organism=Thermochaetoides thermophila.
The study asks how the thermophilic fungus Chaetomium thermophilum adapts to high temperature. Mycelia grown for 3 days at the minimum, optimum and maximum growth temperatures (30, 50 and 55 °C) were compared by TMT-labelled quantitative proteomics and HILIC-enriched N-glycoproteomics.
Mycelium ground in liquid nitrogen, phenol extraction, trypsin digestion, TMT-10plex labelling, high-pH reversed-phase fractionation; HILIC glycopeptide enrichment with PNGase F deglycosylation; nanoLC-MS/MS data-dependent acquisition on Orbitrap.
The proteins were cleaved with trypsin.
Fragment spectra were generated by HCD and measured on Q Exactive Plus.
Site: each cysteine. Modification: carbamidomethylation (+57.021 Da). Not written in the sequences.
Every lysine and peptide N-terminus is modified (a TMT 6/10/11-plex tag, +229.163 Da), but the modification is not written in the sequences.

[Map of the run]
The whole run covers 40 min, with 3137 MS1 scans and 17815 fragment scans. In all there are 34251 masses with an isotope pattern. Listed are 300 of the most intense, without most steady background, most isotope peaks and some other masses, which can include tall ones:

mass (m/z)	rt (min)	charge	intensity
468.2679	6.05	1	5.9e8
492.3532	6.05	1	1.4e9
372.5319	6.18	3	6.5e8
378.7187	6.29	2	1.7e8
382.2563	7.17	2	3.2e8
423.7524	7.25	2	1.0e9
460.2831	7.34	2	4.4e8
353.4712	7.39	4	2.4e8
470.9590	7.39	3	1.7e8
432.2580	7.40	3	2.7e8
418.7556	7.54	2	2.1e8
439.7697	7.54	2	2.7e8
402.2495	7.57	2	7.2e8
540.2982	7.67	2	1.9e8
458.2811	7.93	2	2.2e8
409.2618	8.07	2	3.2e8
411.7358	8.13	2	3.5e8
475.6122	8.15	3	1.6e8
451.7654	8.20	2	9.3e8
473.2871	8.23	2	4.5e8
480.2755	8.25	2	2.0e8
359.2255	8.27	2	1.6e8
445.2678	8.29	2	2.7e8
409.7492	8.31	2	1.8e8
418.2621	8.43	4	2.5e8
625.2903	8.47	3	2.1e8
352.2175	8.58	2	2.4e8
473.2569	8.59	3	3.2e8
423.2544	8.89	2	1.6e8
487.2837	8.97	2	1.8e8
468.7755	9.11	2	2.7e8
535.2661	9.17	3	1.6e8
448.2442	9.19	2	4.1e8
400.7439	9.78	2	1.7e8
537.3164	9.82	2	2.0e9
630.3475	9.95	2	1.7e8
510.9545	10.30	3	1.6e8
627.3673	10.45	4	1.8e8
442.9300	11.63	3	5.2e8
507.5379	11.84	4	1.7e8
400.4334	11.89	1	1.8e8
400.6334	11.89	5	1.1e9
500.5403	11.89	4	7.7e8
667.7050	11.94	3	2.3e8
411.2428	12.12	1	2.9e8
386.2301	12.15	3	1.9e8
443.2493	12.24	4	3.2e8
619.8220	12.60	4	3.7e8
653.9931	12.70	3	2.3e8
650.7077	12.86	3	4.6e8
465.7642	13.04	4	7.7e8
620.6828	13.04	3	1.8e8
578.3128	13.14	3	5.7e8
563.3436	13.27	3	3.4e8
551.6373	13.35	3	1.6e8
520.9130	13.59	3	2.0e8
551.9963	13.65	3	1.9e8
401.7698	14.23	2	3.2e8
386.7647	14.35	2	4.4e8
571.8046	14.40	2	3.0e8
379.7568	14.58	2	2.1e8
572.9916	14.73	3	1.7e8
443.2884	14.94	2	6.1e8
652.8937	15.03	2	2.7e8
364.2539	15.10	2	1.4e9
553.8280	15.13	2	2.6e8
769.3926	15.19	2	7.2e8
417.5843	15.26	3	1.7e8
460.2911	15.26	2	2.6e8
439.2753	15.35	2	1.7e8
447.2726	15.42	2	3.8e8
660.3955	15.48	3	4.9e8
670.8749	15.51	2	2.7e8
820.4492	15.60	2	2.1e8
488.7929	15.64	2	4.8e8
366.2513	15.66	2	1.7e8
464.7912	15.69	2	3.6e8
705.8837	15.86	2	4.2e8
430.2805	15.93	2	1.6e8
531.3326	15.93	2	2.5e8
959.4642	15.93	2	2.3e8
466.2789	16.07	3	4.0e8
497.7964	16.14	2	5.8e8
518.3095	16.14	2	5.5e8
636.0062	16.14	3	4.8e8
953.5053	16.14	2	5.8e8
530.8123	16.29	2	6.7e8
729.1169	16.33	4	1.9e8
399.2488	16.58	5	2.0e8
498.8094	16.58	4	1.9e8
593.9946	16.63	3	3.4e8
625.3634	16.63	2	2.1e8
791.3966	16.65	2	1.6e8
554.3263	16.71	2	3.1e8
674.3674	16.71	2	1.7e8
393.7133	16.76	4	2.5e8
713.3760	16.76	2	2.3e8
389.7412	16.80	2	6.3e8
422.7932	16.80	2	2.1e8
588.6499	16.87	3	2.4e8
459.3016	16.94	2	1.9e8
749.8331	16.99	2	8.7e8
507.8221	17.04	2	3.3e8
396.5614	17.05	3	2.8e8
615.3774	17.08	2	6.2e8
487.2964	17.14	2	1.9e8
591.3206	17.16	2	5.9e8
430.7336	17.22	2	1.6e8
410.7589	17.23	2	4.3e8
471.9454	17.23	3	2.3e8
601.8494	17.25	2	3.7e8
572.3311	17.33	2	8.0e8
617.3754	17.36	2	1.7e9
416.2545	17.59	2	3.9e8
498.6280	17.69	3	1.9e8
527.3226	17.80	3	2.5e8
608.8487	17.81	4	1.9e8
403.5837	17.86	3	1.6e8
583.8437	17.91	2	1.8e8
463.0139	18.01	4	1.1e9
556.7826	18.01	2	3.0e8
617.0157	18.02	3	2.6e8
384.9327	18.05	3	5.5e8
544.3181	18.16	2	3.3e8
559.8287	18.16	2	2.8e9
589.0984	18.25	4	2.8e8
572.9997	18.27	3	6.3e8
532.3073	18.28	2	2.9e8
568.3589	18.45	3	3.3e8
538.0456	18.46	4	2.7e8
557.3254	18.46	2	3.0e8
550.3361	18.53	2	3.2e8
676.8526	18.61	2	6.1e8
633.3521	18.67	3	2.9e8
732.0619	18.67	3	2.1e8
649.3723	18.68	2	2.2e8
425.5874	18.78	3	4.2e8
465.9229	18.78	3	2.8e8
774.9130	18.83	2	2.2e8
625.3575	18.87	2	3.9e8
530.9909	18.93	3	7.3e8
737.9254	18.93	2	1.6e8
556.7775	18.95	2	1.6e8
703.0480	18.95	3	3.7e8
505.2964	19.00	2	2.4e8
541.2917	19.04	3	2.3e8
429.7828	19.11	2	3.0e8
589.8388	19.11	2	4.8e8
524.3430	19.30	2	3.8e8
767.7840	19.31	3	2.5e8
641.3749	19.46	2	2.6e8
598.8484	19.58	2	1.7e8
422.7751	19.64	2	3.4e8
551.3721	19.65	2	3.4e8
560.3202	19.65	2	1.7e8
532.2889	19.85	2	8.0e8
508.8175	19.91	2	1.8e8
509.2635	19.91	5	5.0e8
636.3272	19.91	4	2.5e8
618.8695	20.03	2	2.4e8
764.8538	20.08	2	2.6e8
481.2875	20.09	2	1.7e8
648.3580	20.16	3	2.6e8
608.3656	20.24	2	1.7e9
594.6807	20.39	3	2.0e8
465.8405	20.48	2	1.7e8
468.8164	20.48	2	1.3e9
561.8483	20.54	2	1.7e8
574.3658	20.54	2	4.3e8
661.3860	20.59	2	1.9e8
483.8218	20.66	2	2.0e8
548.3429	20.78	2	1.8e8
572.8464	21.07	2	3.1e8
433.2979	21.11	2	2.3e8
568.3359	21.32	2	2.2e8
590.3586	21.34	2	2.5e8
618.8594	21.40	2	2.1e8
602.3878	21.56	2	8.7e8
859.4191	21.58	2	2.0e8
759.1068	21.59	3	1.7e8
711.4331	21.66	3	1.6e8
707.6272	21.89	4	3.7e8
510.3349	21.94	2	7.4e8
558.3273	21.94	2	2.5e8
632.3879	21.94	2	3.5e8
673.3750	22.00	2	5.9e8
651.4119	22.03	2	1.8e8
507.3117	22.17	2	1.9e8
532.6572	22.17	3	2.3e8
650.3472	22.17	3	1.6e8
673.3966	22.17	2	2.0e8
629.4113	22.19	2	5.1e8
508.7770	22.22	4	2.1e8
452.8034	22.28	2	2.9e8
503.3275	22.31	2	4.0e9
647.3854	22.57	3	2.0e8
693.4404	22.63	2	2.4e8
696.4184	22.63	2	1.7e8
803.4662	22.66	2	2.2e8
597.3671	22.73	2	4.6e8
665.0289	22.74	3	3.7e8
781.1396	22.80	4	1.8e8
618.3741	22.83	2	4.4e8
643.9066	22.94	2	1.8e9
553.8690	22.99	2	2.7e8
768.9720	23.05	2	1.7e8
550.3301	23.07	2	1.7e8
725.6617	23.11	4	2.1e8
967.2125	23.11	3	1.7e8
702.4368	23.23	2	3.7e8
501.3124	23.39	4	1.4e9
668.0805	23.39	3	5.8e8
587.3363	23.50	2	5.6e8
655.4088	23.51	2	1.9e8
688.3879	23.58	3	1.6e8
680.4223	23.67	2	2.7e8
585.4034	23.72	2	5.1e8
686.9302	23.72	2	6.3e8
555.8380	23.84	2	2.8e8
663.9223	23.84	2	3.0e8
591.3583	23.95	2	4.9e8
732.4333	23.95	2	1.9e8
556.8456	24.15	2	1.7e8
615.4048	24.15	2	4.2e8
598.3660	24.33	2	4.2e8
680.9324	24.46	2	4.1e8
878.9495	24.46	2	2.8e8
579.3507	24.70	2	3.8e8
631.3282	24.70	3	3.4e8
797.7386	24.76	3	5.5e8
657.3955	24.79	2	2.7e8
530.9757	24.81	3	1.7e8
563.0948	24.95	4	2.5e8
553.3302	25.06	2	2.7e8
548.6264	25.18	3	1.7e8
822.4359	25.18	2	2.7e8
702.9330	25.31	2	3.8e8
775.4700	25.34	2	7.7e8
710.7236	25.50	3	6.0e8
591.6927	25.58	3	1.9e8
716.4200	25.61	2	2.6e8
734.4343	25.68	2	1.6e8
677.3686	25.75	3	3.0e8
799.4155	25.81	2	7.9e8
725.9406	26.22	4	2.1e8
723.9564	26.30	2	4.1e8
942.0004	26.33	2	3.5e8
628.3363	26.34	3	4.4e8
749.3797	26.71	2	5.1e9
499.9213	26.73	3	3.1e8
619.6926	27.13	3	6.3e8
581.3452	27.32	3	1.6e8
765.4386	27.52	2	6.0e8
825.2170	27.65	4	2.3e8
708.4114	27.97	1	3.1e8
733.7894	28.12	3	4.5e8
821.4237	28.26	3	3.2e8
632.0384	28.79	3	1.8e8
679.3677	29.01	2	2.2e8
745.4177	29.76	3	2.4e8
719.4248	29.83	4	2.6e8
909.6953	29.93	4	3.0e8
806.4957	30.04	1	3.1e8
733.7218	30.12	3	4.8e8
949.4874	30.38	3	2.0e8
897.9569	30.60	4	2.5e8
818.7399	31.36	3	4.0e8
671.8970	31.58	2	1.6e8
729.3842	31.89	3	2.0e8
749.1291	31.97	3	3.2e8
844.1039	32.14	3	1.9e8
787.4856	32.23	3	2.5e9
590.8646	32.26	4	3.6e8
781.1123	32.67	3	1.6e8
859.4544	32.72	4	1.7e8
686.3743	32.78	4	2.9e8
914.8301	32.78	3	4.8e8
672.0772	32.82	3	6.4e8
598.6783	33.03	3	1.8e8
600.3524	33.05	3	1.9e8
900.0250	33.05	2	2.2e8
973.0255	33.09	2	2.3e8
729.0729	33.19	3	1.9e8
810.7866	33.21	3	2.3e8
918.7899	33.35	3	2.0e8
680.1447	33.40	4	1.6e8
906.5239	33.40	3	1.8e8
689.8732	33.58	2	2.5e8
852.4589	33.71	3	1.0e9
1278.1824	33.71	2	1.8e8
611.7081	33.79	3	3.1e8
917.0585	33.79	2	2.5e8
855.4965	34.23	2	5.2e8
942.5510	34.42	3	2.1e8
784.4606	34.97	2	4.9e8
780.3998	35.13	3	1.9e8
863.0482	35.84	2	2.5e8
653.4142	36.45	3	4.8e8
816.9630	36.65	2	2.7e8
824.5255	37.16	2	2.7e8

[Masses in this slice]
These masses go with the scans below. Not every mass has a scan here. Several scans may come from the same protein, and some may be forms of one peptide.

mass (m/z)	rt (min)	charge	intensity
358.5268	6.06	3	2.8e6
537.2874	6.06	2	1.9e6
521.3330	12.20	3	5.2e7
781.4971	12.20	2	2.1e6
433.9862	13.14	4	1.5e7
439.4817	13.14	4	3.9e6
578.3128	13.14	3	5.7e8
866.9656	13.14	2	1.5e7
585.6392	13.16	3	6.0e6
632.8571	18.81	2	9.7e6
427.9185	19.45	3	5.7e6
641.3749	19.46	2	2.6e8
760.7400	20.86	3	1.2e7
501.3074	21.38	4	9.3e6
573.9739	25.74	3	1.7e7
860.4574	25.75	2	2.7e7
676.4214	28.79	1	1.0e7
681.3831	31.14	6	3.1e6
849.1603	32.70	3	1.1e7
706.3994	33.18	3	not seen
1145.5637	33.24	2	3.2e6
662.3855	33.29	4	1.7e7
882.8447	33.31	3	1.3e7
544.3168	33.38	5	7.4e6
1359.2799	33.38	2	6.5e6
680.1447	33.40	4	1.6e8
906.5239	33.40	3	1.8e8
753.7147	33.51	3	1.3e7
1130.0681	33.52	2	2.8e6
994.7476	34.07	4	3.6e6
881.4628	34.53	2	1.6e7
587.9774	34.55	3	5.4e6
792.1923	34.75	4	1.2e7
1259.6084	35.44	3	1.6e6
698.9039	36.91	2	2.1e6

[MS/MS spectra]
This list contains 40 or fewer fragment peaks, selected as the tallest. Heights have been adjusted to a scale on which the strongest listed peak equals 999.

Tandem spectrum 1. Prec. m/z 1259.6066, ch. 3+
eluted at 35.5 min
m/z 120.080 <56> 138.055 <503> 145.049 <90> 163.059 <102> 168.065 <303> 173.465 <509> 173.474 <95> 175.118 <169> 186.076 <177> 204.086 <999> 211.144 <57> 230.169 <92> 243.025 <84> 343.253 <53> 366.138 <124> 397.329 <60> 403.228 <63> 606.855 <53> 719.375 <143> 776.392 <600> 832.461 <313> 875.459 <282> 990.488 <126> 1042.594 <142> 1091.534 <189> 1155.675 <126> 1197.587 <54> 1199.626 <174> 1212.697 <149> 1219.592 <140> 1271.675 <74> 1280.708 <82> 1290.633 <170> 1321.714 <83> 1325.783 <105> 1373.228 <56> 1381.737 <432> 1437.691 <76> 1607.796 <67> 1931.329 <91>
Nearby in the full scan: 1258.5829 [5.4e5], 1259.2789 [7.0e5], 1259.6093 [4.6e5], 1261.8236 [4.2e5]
Call: no confident match

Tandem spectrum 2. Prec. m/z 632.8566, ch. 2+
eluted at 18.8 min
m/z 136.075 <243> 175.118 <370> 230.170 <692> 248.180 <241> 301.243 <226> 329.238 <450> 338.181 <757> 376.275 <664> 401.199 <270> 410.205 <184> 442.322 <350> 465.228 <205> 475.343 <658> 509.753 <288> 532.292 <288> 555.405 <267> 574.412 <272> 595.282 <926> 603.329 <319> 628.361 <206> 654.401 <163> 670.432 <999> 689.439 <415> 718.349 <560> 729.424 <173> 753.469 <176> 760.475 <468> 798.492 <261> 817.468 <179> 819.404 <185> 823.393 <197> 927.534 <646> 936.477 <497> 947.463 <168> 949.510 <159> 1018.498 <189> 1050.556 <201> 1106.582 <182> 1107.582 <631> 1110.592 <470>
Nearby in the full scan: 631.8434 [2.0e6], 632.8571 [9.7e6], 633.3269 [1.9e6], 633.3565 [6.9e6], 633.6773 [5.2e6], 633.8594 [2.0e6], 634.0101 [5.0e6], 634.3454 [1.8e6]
Call: VIIDQEYR
Estimated confidence: firm, 99%
Peak annotations: 175.118 y1; 338.181 y2; 595.282 y4; 823.393 y6; 936.477 y7; 329.238 b1; 442.322 b2; 555.405 b3; 670.432 b4; 798.492 b5; 927.534 b6; 301.243 a1; 136.075 imm. Y; 230.170 tag ion

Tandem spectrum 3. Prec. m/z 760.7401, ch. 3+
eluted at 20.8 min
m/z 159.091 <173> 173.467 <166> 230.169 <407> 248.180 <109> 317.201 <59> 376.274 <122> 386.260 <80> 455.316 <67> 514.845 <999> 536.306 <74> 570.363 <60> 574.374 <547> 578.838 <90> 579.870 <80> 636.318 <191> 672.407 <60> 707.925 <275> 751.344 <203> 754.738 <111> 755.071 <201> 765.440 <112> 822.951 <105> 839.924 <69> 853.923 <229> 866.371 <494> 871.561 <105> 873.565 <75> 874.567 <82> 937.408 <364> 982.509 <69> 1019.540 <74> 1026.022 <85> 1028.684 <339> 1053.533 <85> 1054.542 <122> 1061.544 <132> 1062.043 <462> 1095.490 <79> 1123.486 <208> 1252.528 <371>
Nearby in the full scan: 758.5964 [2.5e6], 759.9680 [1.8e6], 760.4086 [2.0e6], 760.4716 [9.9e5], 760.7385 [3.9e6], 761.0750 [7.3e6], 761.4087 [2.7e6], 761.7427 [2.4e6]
Call: SGFDDDAWEPKPTK
Estimated confidence: firm, 99%
Peak annotations: 376.274 y1; 574.374 y3; 1028.684 y5; 514.845 y5(2+); 672.407 y7(2+); 707.925 y8(2+); 765.440 y9(2+); 822.951 y10(2+); 982.509 y13(2+); 317.201 b1; 636.318 b4; 751.344 b5; 866.371 b6; 937.408 b7; 1123.486 b8; 1252.528 b9; 853.923 b11(2+); 570.363 y6-H2O(2+); 1095.490 a8; 754.738 precursor-H2O(3+); 755.071 precursor-NH3(3+); 455.316 int(PK); 159.091 imm. W; 230.169 tag ion

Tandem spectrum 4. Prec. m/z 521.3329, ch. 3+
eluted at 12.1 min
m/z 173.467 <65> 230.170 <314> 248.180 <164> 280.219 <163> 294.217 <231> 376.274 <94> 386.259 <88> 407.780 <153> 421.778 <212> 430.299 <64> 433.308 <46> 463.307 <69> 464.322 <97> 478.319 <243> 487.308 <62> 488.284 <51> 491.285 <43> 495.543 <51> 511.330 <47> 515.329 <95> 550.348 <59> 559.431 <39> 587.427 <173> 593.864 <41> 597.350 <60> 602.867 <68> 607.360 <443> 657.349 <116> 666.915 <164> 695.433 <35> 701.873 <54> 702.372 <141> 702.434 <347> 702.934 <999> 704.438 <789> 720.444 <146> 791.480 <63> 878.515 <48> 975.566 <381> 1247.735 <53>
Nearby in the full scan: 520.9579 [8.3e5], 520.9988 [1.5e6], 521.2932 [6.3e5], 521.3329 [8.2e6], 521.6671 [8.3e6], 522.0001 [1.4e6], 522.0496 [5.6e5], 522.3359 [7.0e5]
Call: KPSALSGSK
Estimated confidence: firm, 99%
Peak annotations: 376.274 y1; 463.307 y2; 607.360 y4; 720.444 y5; 791.480 y6; 878.515 y7; 975.566 y8; 488.284 y8(2+); 587.427 b1; 294.217 b1(2+); 386.259 b3(2+); 421.778 b4(2+); 478.319 b5(2+); 550.348 b7(2+); 593.864 b8(2+); 702.434 y5-H2O; 559.431 a1; 515.329 precursor-H2O(3+); 230.170 tag ion

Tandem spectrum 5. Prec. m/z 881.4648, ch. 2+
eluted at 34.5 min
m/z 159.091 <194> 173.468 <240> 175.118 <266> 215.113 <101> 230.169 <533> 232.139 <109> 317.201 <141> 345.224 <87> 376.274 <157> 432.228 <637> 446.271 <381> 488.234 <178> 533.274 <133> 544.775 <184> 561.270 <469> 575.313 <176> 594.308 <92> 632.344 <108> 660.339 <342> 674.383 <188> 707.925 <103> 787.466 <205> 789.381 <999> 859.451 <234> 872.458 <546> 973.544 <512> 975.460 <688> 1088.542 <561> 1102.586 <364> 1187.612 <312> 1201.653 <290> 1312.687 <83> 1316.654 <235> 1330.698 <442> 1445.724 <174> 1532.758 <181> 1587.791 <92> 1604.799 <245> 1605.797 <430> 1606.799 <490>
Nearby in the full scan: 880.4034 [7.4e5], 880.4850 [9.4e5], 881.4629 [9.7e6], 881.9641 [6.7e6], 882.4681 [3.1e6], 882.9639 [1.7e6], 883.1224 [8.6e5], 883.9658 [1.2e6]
Call: SDEVEWLVETIGR
Estimated confidence: firm, 99%
Peak annotations: 175.118 y1; 232.139 y2; 345.224 y3; 446.271 y4; 575.313 y5; 674.383 y6; 787.466 y7; 973.544 y8; 1102.586 y9; 1201.653 y10; 1330.698 y11; 1445.724 y12; 317.201 b1; 432.228 b2; 561.270 b3; 660.339 b4; 789.381 b5; 975.460 b6; 1088.542 b7; 1187.612 b8; 1316.654 b9; 215.113 y2-NH3; 1312.687 y11-H2O; 533.274 a3; 632.344 a4; 872.458 precursor-H2O(2+); 159.091 imm. W; 230.169 tag ion

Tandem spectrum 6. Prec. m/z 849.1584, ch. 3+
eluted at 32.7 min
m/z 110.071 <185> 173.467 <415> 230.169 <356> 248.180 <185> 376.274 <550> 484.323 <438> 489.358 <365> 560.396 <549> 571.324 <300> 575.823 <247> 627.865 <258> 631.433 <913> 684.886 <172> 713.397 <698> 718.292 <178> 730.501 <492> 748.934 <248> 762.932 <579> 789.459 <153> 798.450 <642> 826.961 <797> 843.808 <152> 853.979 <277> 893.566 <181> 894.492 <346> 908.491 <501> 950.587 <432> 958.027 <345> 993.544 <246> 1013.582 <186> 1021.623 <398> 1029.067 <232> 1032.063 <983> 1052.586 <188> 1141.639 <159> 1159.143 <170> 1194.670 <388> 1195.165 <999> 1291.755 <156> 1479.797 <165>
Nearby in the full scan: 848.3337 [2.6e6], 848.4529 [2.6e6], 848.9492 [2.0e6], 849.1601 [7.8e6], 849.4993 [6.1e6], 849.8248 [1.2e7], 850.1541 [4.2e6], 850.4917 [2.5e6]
Call: EADRDLVIIGGGVAGYVAAIK
Estimated confidence: firm, 99%
Peak annotations: 376.274 y1; 489.358 y2; 560.396 y3; 631.433 y4; 730.501 y5; 893.566 y6; 950.587 y7; 1021.623 y8; 1291.755 y12; 1141.639 b8; 571.324 b8(2+); 627.865 b9(2+); 684.886 b11(2+); 713.397 b12(2+); 762.932 b13(2+); 798.450 b14(2+); 826.961 b15(2+); 908.491 b16(2+); 958.027 b17(2+); 993.544 b18(2+); 1029.067 b19(2+); 230.169 tag ion

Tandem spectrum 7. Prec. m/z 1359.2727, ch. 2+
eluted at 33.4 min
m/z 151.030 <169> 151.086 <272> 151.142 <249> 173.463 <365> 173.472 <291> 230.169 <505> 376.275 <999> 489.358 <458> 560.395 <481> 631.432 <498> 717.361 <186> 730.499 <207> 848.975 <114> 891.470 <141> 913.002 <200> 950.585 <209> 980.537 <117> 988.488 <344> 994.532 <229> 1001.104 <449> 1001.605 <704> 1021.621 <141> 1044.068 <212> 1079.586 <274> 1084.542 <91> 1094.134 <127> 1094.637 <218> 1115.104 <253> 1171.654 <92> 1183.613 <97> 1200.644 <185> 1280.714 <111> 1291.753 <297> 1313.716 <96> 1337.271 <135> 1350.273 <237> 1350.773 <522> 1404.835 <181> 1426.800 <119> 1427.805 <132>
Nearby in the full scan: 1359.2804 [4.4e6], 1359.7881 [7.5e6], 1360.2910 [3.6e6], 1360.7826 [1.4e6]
Against scan 6, the neutral mass is about 172.08 Da heavier. The peaks in common include that scan's y1, y2, y3, y4, y5, y7, y8 and y12. Moved by the same mass, divided by the ion's charge: that scan's b8 to 1313.716 (b10 here), b13(2+) to 848.975 (b15(2+) here), b15(2+) to 913.002 (b17(2+) here), b16(2+) to 994.532 (b18(2+) here), b17(2+) to 1044.068 (b19(2+) here).
Call: ATEADRDLVIIGGGVAGYVAAIK
Estimated confidence: good, 90%
Peak annotations: 376.275 y1; 489.358 y2; 560.395 y3; 631.432 y4; 730.499 y5; 950.585 y7; 1021.621 y8; 1291.753 y12; 1404.835 y13; 1001.104 y18(2+); 1094.134 y20(2+); 717.361 b5; 988.488 b7; 1200.644 b9; 1313.716 b10; 1426.800 b11; 848.975 b15(2+); 913.002 b17(2+); 994.532 b18(2+); 1044.068 b19(2+); 1079.586 b20(2+); 1115.104 b21(2+); 1171.654 b22(2+); 1084.542 b8-NH3; 1183.613 b9-NH3; 1350.273 precursor-H2O(2+); 1350.773 precursor-NH3(2+); 230.169 tag ion; 1001.605 y18(2+) M+1; 1094.637 y20(2+) M+1; 1427.805 b11 M+1

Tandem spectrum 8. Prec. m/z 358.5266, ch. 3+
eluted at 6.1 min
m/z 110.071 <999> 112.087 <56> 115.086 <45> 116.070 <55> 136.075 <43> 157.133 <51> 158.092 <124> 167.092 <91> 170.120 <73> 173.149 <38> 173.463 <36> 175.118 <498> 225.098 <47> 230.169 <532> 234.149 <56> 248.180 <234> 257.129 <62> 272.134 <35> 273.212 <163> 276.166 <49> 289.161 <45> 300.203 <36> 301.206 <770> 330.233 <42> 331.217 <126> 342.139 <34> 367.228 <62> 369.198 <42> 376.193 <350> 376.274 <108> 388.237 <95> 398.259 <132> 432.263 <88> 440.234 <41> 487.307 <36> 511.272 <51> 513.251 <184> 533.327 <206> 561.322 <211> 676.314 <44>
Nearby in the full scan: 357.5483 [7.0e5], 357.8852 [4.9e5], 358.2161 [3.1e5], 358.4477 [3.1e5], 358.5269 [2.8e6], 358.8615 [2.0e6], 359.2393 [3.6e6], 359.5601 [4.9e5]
Call: APYHSNR
Estimated confidence: firm, 99%
Peak annotations: 175.118 y1; 289.161 y2; 376.193 y3; 513.251 y4; 257.129 y4(2+); 676.314 y5; 301.206 b1; 398.259 b2; 561.322 b3; 158.092 y1-NH3; 272.134 y2-NH3; 273.212 a1; 533.327 a3; 225.098 int(HS); 110.071 imm. H; 112.087 imm. R-NH3; 136.075 imm. Y; 230.169 tag ion

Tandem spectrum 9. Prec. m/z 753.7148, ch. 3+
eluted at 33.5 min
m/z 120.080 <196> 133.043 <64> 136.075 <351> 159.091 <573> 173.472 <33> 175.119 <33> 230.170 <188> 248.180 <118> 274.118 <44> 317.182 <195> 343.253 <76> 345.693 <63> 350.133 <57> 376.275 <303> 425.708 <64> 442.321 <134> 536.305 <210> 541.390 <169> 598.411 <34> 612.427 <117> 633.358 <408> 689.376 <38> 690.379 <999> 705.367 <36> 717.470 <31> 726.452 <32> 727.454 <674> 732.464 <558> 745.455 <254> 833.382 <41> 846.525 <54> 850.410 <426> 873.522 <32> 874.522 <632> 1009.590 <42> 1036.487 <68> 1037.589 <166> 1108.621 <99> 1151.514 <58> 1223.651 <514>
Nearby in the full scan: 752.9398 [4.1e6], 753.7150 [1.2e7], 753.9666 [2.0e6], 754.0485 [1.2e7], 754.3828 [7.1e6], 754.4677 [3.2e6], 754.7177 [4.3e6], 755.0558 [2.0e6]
Call: IVVADFYADWCGPCK
Estimated confidence: firm, 99%
Peak annotations: 376.275 y1; 536.305 y2; 633.358 y3; 317.182 y3(2+); 690.379 y4; 345.693 y4(2+); 850.410 y5; 425.708 y5(2+); 1036.487 y6; 1151.514 y7; 343.253 b1; 442.321 b2; 541.390 b3; 612.427 b4; 727.454 b5; 874.522 b6; 1037.589 b7; 1108.621 b8; 1223.651 b9; 833.382 y5-NH3; 846.525 a6; 1009.590 a7; 350.133 int(YAD); 120.080 imm. F; 133.043 imm. C(cam); 136.075 imm. Y; 159.091 imm. W; 230.170 tag ion

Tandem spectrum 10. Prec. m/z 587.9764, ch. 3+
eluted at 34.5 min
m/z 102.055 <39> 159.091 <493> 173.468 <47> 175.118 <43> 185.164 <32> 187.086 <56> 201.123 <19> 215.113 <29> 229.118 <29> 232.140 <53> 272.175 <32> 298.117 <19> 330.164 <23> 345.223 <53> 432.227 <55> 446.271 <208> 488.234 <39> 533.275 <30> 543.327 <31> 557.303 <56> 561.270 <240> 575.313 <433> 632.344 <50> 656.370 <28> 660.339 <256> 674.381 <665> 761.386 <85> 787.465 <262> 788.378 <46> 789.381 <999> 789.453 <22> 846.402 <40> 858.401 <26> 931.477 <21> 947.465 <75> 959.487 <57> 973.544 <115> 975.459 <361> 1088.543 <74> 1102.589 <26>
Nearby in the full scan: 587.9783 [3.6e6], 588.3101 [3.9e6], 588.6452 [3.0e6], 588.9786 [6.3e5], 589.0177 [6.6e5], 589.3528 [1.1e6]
The same neutral mass as scan 5, at another charge and at about the same time. The peaks in common include scan 5's y2, y3, y4, y5, y6, y7, y8 and y9.
Call: SDEVEWLVETIGR
Estimated confidence: firm, 99%
Peak annotations: 175.118 y1; 232.140 y2; 345.223 y3; 446.271 y4; 575.313 y5; 674.381 y6; 787.465 y7; 973.544 y8; 1102.589 y9; 432.227 b2; 561.270 b3; 660.339 b4; 789.381 b5; 975.459 b6; 1088.543 b7; 215.113 y2-NH3; 557.303 y5-H2O; 656.370 y6-H2O; 533.275 a3; 632.344 a4; 761.386 a5; 947.465 a6; 201.123 int(EV-CO); 229.118 int(EV); 330.164 int(VET); 102.055 imm. E; 159.091 imm. W

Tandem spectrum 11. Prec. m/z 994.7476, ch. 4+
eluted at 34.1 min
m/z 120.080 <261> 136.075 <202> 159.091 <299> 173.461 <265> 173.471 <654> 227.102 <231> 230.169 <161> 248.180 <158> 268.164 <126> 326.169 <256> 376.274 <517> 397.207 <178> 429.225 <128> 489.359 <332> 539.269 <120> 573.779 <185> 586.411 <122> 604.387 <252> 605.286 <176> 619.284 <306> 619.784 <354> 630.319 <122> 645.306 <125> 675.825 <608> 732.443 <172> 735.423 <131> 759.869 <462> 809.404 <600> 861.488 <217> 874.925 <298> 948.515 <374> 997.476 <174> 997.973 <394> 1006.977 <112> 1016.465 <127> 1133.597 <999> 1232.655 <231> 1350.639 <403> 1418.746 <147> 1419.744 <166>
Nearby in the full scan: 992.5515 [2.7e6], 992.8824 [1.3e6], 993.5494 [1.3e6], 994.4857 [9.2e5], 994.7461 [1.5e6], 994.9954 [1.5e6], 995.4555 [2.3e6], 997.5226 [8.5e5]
Call: GYGHVNYGCIPAVMYTFPEVAWVGQSEQDLK via the M+2 peak
Estimated confidence: firm, 99%
Peak annotations: 376.274 y1; 489.359 y2; 604.387 y3; 732.443 y4; 861.488 y5; 948.515 y6; 1133.597 y8; 1232.655 y9; 1418.746 y10; 429.225 b6(2+); 539.269 b8(2+); 619.284 b9(2+); 1350.639 b10; 675.825 b10(2+); 759.869 b12(2+); 809.404 b13(2+); 874.925 b14(2+); 1006.977 b16(2+); 997.973 b16-H2O(2+); 227.102 int(PE); 268.164 int(PAV); 326.169 int(PEV); 397.207 int(PEVA); 120.080 imm. F; 136.075 imm. Y; 159.091 imm. W; 230.169 tag ion; 619.784 b9(2+) M+1; 1419.744 y10 M+1

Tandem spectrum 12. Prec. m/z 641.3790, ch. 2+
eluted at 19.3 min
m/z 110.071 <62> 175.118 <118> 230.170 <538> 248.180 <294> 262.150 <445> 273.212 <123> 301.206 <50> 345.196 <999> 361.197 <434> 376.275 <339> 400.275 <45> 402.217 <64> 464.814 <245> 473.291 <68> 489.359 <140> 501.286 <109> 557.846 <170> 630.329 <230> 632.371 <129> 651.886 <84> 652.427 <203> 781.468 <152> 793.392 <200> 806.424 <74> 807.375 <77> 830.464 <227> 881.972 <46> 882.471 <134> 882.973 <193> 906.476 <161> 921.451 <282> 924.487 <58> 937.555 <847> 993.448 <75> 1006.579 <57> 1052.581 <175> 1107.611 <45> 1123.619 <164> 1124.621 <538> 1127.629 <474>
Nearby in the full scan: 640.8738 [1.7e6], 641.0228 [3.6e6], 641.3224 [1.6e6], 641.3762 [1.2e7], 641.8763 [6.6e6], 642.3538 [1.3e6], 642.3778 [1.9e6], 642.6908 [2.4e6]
Call: N[Deamidated]GVEYLK
Estimated confidence: good, 90%
Peak annotations: 376.275 y1; 489.359 y2; 652.427 y3; 781.468 y4; 937.555 y6; 345.196 b1; 402.217 b2; 501.286 b3; 630.329 b4; 793.392 b5; 906.476 b6; 473.291 a3; 632.371 precursor-H2O(2+); 230.170 tag ion

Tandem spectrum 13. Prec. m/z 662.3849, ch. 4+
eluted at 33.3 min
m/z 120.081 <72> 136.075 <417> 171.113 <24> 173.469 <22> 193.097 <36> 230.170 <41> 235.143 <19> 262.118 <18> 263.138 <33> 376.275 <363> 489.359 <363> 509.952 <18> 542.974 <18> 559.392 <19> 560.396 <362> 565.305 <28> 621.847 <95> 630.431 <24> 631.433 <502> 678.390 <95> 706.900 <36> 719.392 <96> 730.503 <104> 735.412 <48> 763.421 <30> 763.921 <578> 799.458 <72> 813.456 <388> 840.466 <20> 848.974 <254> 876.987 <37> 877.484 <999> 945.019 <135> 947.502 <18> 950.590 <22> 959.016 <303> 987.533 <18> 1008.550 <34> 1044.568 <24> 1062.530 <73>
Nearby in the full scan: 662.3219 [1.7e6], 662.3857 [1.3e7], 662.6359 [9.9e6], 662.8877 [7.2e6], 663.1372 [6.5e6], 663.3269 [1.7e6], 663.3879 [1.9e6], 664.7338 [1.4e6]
Relative to scan 7, the neutral mass is about 71.02 Da lighter. The peaks in common include scan 7's y1, y2, y3, y4, y5 and y7. Shifted by that mass, divided by the ion's charge: scan 7's b15(2+) to 813.456 (b14(2+) here), b17(2+) to 877.484 (b16(2+) here), b18(2+) to 959.016 (b17(2+) here), b19(2+) to 1008.550 (b18(2+) here).
Call: TEADRDLVIIGGGVAGYVAAIK
Estimated confidence: firm, 99%
Peak annotations: 376.275 y1; 489.359 y2; 560.396 y3; 631.433 y4; 730.503 y5; 950.590 y7; 565.305 b8(2+); 621.847 b9(2+); 678.390 b10(2+); 706.900 b11(2+); 735.412 b12(2+); 763.921 b13(2+); 813.456 b14(2+); 848.974 b15(2+); 877.484 b16(2+); 959.016 b17(2+); 1008.550 b18(2+); 840.466 b15-NH3(2+); 171.113 int(IG); 235.143 int(YV-CO); 263.138 int(YV); 136.075 imm. Y; 230.170 tag ion

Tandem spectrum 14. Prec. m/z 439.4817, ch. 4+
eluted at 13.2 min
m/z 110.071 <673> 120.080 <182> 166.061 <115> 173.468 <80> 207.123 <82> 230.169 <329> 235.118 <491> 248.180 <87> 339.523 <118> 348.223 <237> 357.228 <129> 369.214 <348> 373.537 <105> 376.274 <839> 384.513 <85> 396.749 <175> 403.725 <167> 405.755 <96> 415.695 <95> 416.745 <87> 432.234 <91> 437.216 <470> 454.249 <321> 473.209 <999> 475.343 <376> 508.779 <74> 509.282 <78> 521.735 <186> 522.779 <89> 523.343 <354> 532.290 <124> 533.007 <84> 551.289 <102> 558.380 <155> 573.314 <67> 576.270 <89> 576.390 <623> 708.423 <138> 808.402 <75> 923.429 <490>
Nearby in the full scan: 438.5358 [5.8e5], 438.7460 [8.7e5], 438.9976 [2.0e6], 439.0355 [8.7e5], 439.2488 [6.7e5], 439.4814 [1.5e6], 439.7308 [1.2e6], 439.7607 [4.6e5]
Call: unassigned

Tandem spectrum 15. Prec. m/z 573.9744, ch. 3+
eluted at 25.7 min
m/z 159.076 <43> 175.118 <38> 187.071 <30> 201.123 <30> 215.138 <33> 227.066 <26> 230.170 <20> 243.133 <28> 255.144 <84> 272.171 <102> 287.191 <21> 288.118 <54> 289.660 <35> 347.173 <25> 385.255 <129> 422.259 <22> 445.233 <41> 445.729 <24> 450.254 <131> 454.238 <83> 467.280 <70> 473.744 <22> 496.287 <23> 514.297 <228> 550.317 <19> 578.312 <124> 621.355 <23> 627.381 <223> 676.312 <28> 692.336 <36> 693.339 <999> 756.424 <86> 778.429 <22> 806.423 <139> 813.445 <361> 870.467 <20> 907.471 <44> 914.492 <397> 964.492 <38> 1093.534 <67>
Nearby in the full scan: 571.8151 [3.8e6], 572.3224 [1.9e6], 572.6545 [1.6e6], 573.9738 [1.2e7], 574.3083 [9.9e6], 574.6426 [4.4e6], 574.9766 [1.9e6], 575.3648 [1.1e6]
Call: GYQDITGEIELPR
Estimated confidence: firm, 99%
Peak annotations: 175.118 y1; 272.171 y2; 385.255 y3; 514.297 y4; 627.381 y5; 756.424 y6; 813.445 y7; 914.492 y8; 287.191 b1; 450.254 b2; 578.312 b3; 693.339 b4; 806.423 b5; 907.471 b6; 964.492 b7; 1093.534 b8; 255.144 y2-NH3; 496.287 y4-H2O; 676.312 b4-NH3; 422.259 a2; 550.317 a3; 778.429 a5; 159.076 int(TG); 187.071 int(GE); 215.138 int(IT); 243.133 int(EI); 288.118 int(TGE); 230.170 tag ion

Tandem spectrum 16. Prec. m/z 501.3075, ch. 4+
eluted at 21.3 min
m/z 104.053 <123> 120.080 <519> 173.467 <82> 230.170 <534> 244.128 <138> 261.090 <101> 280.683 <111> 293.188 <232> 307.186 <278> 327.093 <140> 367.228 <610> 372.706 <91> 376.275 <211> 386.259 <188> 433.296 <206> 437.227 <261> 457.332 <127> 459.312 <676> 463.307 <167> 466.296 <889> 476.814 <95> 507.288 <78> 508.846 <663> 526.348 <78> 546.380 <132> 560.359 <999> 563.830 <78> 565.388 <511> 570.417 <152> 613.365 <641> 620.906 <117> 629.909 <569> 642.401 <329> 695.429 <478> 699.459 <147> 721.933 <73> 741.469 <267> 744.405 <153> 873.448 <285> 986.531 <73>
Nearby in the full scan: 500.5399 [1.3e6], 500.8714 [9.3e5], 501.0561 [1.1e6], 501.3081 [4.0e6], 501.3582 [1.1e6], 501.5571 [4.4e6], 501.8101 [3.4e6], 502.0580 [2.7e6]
Call: HVFMELVKPSK
Estimated confidence: firm, 99%
Peak annotations: 376.275 y1; 463.307 y2; 560.359 y3; 280.683 y3(2+); 459.312 y4(2+); 508.846 y5(2+); 565.388 y6(2+); 629.909 y7(2+); 695.429 y8(2+); 367.228 b1; 466.296 b2; 613.365 b3; 307.186 b3(2+); 744.405 b4; 372.706 b4(2+); 873.448 b5; 437.227 b5(2+); 986.531 b6; 721.933 b8(2+); 620.906 y7-H2O(2+); 261.090 int(ME); 457.332 int(VK); 570.417 int(LVK); 699.459 int(ELVK); 104.053 imm. M; 120.080 imm. F; 230.170 tag ion

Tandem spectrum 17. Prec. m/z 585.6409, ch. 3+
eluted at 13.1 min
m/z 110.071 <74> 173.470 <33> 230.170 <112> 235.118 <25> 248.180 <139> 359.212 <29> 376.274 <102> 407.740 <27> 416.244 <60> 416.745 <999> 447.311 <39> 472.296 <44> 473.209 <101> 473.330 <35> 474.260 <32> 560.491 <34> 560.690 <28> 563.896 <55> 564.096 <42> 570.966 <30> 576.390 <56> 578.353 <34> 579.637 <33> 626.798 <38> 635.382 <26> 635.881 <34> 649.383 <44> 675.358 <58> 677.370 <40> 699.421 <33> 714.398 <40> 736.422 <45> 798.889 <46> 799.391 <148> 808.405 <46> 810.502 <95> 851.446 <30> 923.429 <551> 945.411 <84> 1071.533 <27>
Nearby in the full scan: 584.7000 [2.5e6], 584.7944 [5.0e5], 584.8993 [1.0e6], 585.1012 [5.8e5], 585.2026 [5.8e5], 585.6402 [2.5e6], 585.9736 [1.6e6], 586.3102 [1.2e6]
Call: GTGSFEDPHTVK plus a sodium ion in place of a proton (+21.982 Da), site not determined
Estimated confidence: tentative, 40%
Peak annotations: 376.274 y1; 576.390 y3; 810.502 y5; 474.260 y6(2+); 808.405 b6; 945.411 b7; 579.637 precursor-H2O(3+); 110.071 imm. H; 230.170 tag ion

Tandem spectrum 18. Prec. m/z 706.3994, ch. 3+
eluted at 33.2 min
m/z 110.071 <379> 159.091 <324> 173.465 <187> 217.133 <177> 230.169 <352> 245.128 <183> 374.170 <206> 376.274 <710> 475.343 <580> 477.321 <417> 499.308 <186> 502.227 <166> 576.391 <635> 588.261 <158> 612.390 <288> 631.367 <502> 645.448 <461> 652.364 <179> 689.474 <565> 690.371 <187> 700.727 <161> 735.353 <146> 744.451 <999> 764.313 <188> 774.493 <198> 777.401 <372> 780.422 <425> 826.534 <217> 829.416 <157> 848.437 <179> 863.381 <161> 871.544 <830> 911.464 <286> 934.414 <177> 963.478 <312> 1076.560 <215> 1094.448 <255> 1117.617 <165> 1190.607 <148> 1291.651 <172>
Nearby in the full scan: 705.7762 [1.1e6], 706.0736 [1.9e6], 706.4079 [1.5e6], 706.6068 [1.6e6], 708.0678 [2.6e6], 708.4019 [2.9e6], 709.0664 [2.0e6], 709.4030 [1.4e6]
Call: ESLMSWINTHLVTK
Estimated confidence: firm, 99%
Peak annotations: 376.274 y1; 477.321 y2; 576.391 y3; 689.474 y4; 826.534 y5; 690.371 b4; 777.401 b5; 963.478 b6; 1076.560 b7; 1190.607 b8; 1291.651 b9; 700.727 precursor-NH3(3+); 110.071 imm. H; 159.091 imm. W; 230.169 tag ion

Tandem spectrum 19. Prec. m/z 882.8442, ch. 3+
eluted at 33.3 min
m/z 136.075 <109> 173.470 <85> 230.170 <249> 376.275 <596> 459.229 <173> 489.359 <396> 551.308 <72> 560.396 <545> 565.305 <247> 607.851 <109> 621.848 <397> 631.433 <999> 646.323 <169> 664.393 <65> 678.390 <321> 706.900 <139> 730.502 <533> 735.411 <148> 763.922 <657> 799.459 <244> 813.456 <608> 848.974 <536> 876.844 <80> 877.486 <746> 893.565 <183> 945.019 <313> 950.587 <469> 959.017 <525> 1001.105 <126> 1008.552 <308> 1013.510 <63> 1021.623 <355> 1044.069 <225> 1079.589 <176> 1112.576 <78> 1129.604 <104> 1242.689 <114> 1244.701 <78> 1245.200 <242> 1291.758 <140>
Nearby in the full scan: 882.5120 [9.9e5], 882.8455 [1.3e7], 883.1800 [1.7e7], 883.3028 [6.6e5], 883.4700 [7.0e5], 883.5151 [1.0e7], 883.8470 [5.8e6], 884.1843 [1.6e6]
The same neutral mass as scan 13, at another charge and at about the same time. The peaks in common include scan 13's b17(2+), b18(2+), y1, y2, y3, y4, y5 and y7.
Call: TEADRDLVIIGGGVAGYVAAIK
Estimated confidence: firm, 99%
Peak annotations: 376.275 y1; 489.359 y2; 560.396 y3; 631.433 y4; 730.502 y5; 893.565 y6; 950.587 y7; 1021.623 y8; 1291.758 y12; 1001.105 y18(2+); 646.323 b4; 459.229 b6(2+); 1129.604 b8; 565.305 b8(2+); 1242.689 b9; 621.848 b9(2+); 678.390 b10(2+); 706.900 b11(2+); 735.411 b12(2+); 763.922 b13(2+); 813.456 b14(2+); 848.974 b15(2+); 877.486 b16(2+); 959.017 b17(2+); 1008.552 b18(2+); 1044.069 b19(2+); 1079.589 b20(2+); 1013.510 b7-NH3; 1112.576 b8-NH3; 876.844 precursor-H2O(3+); 136.075 imm. Y; 230.170 tag ion

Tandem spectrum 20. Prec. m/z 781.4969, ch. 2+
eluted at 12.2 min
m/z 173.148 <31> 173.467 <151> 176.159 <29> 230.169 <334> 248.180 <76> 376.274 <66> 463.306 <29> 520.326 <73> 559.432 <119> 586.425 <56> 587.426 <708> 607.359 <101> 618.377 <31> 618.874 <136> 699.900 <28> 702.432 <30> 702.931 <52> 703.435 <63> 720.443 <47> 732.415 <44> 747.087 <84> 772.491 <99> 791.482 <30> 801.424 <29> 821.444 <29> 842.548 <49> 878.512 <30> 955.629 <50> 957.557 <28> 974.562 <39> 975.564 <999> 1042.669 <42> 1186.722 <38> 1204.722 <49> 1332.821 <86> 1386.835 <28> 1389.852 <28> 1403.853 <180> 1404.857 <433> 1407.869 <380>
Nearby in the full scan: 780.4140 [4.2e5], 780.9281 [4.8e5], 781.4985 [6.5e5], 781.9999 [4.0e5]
The same neutral mass as scan 4, in a different charge state and at about the same time. The peaks in common include scan 4's b1, y1, y2, y4, y5, y6, y7 and y8.
Call: KPSALSGSK
Estimated confidence: firm, 99%
Peak annotations: 376.274 y1; 463.306 y2; 520.326 y3; 607.359 y4; 720.443 y5; 791.482 y6; 878.512 y7; 975.564 y8; 587.426 b1; 842.548 b4; 955.629 b5; 1042.669 b6; 1186.722 b8; 702.432 y5-H2O; 957.557 y8-H2O; 559.432 a1; 772.491 precursor-H2O(2+); 230.169 tag ion

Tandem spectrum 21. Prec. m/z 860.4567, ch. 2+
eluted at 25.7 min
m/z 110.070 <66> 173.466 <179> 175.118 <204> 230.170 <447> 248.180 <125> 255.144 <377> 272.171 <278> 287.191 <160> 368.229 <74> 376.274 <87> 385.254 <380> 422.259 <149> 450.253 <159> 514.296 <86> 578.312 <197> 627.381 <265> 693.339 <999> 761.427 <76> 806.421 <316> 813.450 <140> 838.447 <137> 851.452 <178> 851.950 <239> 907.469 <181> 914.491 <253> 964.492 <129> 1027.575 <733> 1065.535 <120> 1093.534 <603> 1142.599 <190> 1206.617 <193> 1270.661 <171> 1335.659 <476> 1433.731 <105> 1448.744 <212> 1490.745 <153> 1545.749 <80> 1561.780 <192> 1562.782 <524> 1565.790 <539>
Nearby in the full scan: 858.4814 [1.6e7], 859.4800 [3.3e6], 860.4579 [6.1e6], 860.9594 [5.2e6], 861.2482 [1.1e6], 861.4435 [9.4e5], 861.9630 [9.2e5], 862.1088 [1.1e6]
Same neutral mass as scan 15, at another charge and at about the same time. Shared peaks include that scan's b8, y1, y2, y3, y4, y5, y7 and y8.
Call: GYQDITGEIELPR
Estimated confidence: firm, 99%
Peak annotations: 175.118 y1; 272.171 y2; 385.254 y3; 514.296 y4; 627.381 y5; 813.450 y7; 914.491 y8; 1027.575 y9; 1142.599 y10; 1270.661 y11; 1433.731 y12; 287.191 b1; 450.253 b2; 578.312 b3; 693.339 b4; 806.421 b5; 907.469 b6; 964.492 b7; 1093.534 b8; 1206.617 b9; 1335.659 b10; 1448.744 b11; 255.144 y2-NH3; 368.229 y3-NH3; 422.259 a2; 1065.535 a8; 851.452 precursor-H2O(2+); 851.950 precursor-NH3(2+); 230.170 tag ion

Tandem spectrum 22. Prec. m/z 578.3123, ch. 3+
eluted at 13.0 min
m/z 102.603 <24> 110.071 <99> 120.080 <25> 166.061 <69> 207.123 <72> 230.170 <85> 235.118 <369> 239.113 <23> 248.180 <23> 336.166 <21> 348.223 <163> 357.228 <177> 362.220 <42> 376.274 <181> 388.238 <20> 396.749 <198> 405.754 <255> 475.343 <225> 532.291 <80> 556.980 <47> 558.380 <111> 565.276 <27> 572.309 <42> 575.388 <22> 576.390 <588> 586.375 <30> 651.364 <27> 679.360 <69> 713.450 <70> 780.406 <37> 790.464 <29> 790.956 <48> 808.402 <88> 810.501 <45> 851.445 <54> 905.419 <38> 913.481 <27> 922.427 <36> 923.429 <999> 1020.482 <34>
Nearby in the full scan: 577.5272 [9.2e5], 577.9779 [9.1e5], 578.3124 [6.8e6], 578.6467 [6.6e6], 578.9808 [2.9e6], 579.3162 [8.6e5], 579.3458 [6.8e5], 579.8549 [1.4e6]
Call: GTGSFEDPHTVK
Estimated confidence: firm, 99%
Peak annotations: 376.274 y1; 475.343 y2; 576.390 y3; 713.450 y4; 357.228 y4(2+); 810.501 y5; 405.754 y5(2+); 388.238 b2; 532.291 b4; 679.360 b5; 808.402 b6; 923.429 b7; 1020.482 b8; 558.380 y3-H2O; 348.223 y4-H2O(2+); 396.749 y5-H2O(2+); 905.419 b7-H2O; 651.364 a5; 780.406 a6; 572.309 precursor-H2O(3+); 207.123 int(PH-CO); 235.118 int(PH); 239.113 int(HT); 336.166 int(PHT); 110.071 imm. H; 120.080 imm. F; 230.170 tag ion

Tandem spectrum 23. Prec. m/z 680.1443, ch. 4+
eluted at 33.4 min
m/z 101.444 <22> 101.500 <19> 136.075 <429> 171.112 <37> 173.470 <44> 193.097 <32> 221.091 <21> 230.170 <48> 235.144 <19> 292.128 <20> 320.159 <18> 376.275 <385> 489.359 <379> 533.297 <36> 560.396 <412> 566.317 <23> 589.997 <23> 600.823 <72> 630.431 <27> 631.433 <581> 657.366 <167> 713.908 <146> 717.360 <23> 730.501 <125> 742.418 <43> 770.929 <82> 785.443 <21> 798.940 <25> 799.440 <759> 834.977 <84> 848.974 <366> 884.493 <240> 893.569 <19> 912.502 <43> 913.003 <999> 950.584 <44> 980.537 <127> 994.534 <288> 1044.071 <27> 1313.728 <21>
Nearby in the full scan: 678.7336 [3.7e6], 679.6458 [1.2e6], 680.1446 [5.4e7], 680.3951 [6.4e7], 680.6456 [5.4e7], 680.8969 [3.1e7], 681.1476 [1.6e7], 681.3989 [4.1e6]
Same neutral mass as scan 7, at another charge and at about the same time. Shared peaks include scan 7's b18(2+), b19(2+), y1, y2, y3, y4, y5 and y7.
Call: ATEADRDLVIIGGGVAGYVAAIK
Estimated confidence: firm, 99%
Peak annotations: 376.275 y1; 489.359 y2; 560.396 y3; 631.433 y4; 730.501 y5; 893.569 y6; 950.584 y7; 717.360 b5; 600.823 b9(2+); 1313.728 b10; 657.366 b10(2+); 713.908 b11(2+); 742.418 b12(2+); 770.929 b13(2+); 799.440 b14(2+); 848.974 b15(2+); 884.493 b16(2+); 913.003 b17(2+); 994.534 b18(2+); 1044.071 b19(2+); 171.112 int(IG); 193.097 int(GY-CO); 221.091 int(GY); 292.128 int(AGY); 320.159 int(GYV); 136.075 imm. Y; 230.170 tag ion

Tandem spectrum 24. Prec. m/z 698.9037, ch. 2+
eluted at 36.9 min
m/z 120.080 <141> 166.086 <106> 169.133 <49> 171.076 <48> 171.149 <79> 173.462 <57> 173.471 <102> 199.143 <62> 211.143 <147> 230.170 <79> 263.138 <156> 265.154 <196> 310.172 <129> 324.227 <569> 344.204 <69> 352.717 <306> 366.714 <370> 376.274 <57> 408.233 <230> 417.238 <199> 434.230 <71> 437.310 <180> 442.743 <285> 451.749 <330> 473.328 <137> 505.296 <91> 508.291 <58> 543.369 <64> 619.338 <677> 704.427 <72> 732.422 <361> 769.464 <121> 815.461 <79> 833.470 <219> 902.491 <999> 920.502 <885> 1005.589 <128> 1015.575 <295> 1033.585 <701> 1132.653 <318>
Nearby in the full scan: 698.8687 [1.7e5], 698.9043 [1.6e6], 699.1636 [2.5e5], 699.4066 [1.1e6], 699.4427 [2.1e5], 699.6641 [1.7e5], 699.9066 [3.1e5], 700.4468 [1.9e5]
Call: FQNITSLVVF
Estimated confidence: firm, 99%
Peak annotations: 166.086 y1; 265.154 y2; 505.296 b2; 619.338 b3; 732.422 b4; 833.470 b5; 920.502 b6; 1033.585 b7; 1132.653 b8; 815.461 b5-H2O; 902.491 b6-H2O; 1015.575 b7-H2O; 704.427 a4; 1005.589 a7; 171.149 int(VV-CO); 199.143 int(VV); 120.080 imm. F; 230.170 tag ion

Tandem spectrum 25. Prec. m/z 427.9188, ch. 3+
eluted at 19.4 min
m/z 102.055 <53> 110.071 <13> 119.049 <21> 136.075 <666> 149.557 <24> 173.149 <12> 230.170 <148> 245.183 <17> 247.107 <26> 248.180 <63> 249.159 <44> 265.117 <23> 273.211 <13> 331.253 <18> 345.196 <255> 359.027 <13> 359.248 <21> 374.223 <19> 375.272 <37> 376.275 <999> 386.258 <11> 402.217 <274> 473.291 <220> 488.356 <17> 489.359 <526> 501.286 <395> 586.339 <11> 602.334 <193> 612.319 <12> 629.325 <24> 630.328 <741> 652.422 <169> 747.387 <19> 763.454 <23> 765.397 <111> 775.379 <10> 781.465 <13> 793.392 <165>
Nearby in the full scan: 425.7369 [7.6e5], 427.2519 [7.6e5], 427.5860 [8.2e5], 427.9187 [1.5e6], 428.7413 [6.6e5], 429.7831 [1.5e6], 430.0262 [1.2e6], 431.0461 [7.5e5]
Same neutral mass as scan 12, at another charge and at about the same time. Recurring here: scan 12's b2, b3, b4, b5, y1, y2, y3 and y4.
Call: N[Deamidated]GVEYLK
Estimated confidence: firm, 99%
Peak annotations: 376.275 y1; 489.359 y2; 245.183 y2(2+); 652.422 y3; 781.465 y4; 345.196 b1; 402.217 b2; 501.286 b3; 630.328 b4; 793.392 b5; 359.248 y1-NH3; 763.454 y4-H2O; 612.319 b4-H2O; 775.379 b5-H2O; 374.223 a2; 473.291 a3; 602.334 a4; 765.397 a5; 102.055 imm. E; 136.075 imm. Y; 230.170 tag ion

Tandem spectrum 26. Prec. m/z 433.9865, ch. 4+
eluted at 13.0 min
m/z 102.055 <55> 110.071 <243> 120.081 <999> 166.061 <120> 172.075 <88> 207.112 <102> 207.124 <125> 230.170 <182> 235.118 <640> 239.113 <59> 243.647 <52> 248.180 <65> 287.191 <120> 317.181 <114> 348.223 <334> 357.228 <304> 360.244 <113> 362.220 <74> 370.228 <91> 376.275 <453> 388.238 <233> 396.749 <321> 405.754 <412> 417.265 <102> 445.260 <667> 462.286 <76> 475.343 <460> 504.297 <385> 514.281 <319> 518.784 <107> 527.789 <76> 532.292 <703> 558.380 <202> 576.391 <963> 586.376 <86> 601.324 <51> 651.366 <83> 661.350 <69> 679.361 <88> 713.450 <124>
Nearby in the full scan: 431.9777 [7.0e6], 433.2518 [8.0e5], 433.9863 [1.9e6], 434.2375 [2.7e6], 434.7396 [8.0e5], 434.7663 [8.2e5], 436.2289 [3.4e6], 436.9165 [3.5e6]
The same neutral mass as scan 22, in a different charge state and at about the same time. Recurring here: scan 22's b4, b5, y1, y2, y3, y4, y4(2+) and y5(2+).
Call: GTGSFEDPHTVK
Estimated confidence: firm, 99%
Peak annotations: 376.275 y1; 475.343 y2; 576.391 y3; 713.450 y4; 357.228 y4(2+); 405.754 y5(2+); 527.789 y7(2+); 601.324 y8(2+); 287.191 b1; 388.238 b2; 445.260 b3; 532.292 b4; 679.361 b5; 558.380 y3-H2O; 348.223 y4-H2O(2+); 396.749 y5-H2O(2+); 518.784 y7-H2O(2+); 370.228 b2-H2O; 514.281 b4-H2O; 661.350 b5-H2O; 360.244 a2; 417.265 a3; 504.297 a4; 651.366 a5; 207.124 int(PH-CO); 235.118 int(PH); 239.113 int(HT); 102.055 imm. E; 110.071 imm. H; 120.081 imm. F; 230.170 tag ion

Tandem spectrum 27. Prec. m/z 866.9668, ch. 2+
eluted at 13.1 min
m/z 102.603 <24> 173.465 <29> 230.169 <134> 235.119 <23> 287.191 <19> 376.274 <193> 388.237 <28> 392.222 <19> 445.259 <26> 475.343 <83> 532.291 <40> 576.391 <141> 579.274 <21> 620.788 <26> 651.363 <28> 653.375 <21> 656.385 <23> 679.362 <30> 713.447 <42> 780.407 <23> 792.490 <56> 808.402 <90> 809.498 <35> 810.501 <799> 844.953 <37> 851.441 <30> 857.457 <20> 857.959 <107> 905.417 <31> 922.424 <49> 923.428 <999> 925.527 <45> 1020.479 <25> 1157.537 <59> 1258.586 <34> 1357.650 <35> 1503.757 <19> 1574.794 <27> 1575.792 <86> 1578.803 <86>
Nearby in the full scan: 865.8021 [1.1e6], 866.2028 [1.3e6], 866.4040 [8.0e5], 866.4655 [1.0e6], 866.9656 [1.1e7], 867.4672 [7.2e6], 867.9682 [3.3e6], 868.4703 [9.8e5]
The same neutral mass as scan 26, in a different charge state and at about the same time. Recurring here: that scan's b2, b3, b4, b5, y1, y2, y3 and y4.
Call: GTGSFEDPHTVK
Estimated confidence: firm, 99%
Peak annotations: 376.274 y1; 475.343 y2; 576.391 y3; 713.447 y4; 810.501 y5; 925.527 y6; 287.191 b1; 388.237 b2; 445.259 b3; 532.291 b4; 679.362 b5; 808.402 b6; 923.428 b7; 1020.479 b8; 1157.537 b9; 579.274 b9(2+); 1258.586 b10; 1357.650 b11; 792.490 y5-H2O; 905.417 b7-H2O; 620.788 b10-H2O(2+); 651.363 a5; 780.407 a6; 857.959 precursor-H2O(2+); 235.119 int(PH); 230.169 tag ion

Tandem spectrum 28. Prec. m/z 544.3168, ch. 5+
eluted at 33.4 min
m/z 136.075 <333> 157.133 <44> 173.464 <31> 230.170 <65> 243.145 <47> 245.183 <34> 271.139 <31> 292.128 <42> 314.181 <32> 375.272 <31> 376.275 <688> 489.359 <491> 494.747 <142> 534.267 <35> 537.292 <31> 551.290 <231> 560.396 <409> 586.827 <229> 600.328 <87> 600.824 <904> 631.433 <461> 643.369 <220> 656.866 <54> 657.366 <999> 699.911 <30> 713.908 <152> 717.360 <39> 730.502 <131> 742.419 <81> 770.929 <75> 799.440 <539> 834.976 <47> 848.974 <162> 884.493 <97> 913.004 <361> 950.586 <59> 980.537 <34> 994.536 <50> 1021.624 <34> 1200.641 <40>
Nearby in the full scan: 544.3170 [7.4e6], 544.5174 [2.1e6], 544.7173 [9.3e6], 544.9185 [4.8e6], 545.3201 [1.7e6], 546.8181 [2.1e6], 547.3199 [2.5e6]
The same neutral mass as scan 23, in a different charge state and at about the same time. Recurring here: scan 23's b17(2+), b18(2+), y1, y2, y3, y4, y5 and y7.
Call: ATEADRDLVIIGGGVAGYVAAIK
Estimated confidence: firm, 99%
Peak annotations: 376.275 y1; 489.359 y2; 245.183 y2(2+); 560.396 y3; 631.433 y4; 730.502 y5; 950.586 y7; 1021.624 y8; 717.360 b5; 494.747 b7(2+); 551.290 b8(2+); 1200.641 b9; 600.824 b9(2+); 657.366 b10(2+); 713.908 b11(2+); 742.419 b12(2+); 770.929 b13(2+); 799.440 b14(2+); 848.974 b15(2+); 884.493 b16(2+); 913.004 b17(2+); 994.536 b18(2+); 271.139 int(GGGV); 292.128 int(AGY); 136.075 imm. Y; 230.170 tag ion

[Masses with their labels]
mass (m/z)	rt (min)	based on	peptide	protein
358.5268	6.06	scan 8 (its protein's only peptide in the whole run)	APYHSNR	Apurinic-apyrimidinic endonuclease 1 (G0SGR4) (rests on one peptide)
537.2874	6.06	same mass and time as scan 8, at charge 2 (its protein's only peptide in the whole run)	APYHSNR	Apurinic-apyrimidinic endonuclease 1 (G0SGR4) (rests on one peptide)
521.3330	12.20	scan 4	KPSALSGSK	Putative thioredoxin protein (G0SHR8)
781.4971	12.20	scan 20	KPSALSGSK	Putative thioredoxin protein (G0SHR8)
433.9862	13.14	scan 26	GTGSFEDPHTVK	CTHT_0048590
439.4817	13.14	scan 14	unlabelled	-
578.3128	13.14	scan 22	GTGSFEDPHTVK	CTHT_0048590
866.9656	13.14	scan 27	GTGSFEDPHTVK	CTHT_0048590
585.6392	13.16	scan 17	GTGSFEDPHTVK, carrying a sodium ion in place of a proton (+21.982 Da) at an undetermined site (only a guess)	CTHT_0048590, if the peptide is right
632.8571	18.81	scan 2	VIIDQEYR	CTHT_0048590
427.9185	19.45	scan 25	N[Deamidated]GVEYLK	CTHT_0048590
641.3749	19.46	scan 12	N[Deamidated]GVEYLK	CTHT_0048590
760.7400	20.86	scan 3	SGFDDDAWEPKPTK	Actin cytoskeleton-regulatory complex protein SLA1 (G0RZJ6)
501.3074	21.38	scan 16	HVFMELVKPSK	Actin cytoskeleton-regulatory complex protein SLA1 (G0RZJ6)
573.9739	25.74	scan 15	GYQDITGEIELPR	Putative thioredoxin protein (G0SHR8)
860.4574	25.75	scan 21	GYQDITGEIELPR	Putative thioredoxin protein (G0SHR8)
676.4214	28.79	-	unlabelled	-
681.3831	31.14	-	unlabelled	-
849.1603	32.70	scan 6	EADRDLVIIGGGVAGYVAAIK	CTHT_0048590
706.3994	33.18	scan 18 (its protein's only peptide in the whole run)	ESLMSWINTHLVTK	Alkaline phosphatase (G0S6W0) (rests on one peptide)
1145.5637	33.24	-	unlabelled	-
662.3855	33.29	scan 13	TEADRDLVIIGGGVAGYVAAIK	CTHT_0048590
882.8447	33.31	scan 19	TEADRDLVIIGGGVAGYVAAIK	CTHT_0048590
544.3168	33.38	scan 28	ATEADRDLVIIGGGVAGYVAAIK	CTHT_0048590
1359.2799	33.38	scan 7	ATEADRDLVIIGGGVAGYVAAIK	CTHT_0048590
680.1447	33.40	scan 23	ATEADRDLVIIGGGVAGYVAAIK	CTHT_0048590
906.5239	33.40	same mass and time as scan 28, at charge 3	ATEADRDLVIIGGGVAGYVAAIK	CTHT_0048590
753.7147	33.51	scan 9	IVVADFYADWCGPCK	Putative thioredoxin protein (G0SHR8)
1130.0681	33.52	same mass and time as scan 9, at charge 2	IVVADFYADWCGPCK	Putative thioredoxin protein (G0SHR8)
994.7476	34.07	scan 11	GYGHVNYGCIPAVMYTFPEVAWVGQSEQDLK via the M+2 peak	CTHT_0048590
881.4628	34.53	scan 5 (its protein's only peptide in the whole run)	SDEVEWLVETIGR	Aminotransferase-like protein (G0S642) (rests on one peptide)
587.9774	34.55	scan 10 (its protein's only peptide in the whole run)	SDEVEWLVETIGR	Aminotransferase-like protein (G0S642) (rests on one peptide)
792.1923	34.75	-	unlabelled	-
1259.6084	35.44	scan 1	unlabelled	-
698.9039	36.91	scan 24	FQNITSLVVF	Putative thioredoxin protein (G0SHR8)

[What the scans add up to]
- Scans 2, 6, 7, 11, 12, 13, 19, 22, 23, 25, 26, 27 and 28: 7 peptides of Dihydrolipoamide dehydrogenase (CTHT_0048590, G0SB20, Chaetomium thermophilum). These scans cover residues 35-57, 142-160, 333-340 and 376-406 of its 504 residues. Scan 17 may belong here too.
- Scans 3 and 16: 2 peptides of Actin cytoskeleton-regulatory complex protein SLA1 (CTHT_0003190, G0RZJ6, Chaetomium thermophilum). These scans cover residues 363-373 and 830-843 of its 1265 residues.
- Scans 4, 9, 15, 20, 21 and 24: 4 peptides of Putative thioredoxin protein (CTHT_0073130, G0SHR8, Chaetomium thermophilum). These scans cover residues 23-37, 140-152, 173-181 and 284-293 of its 333 residues.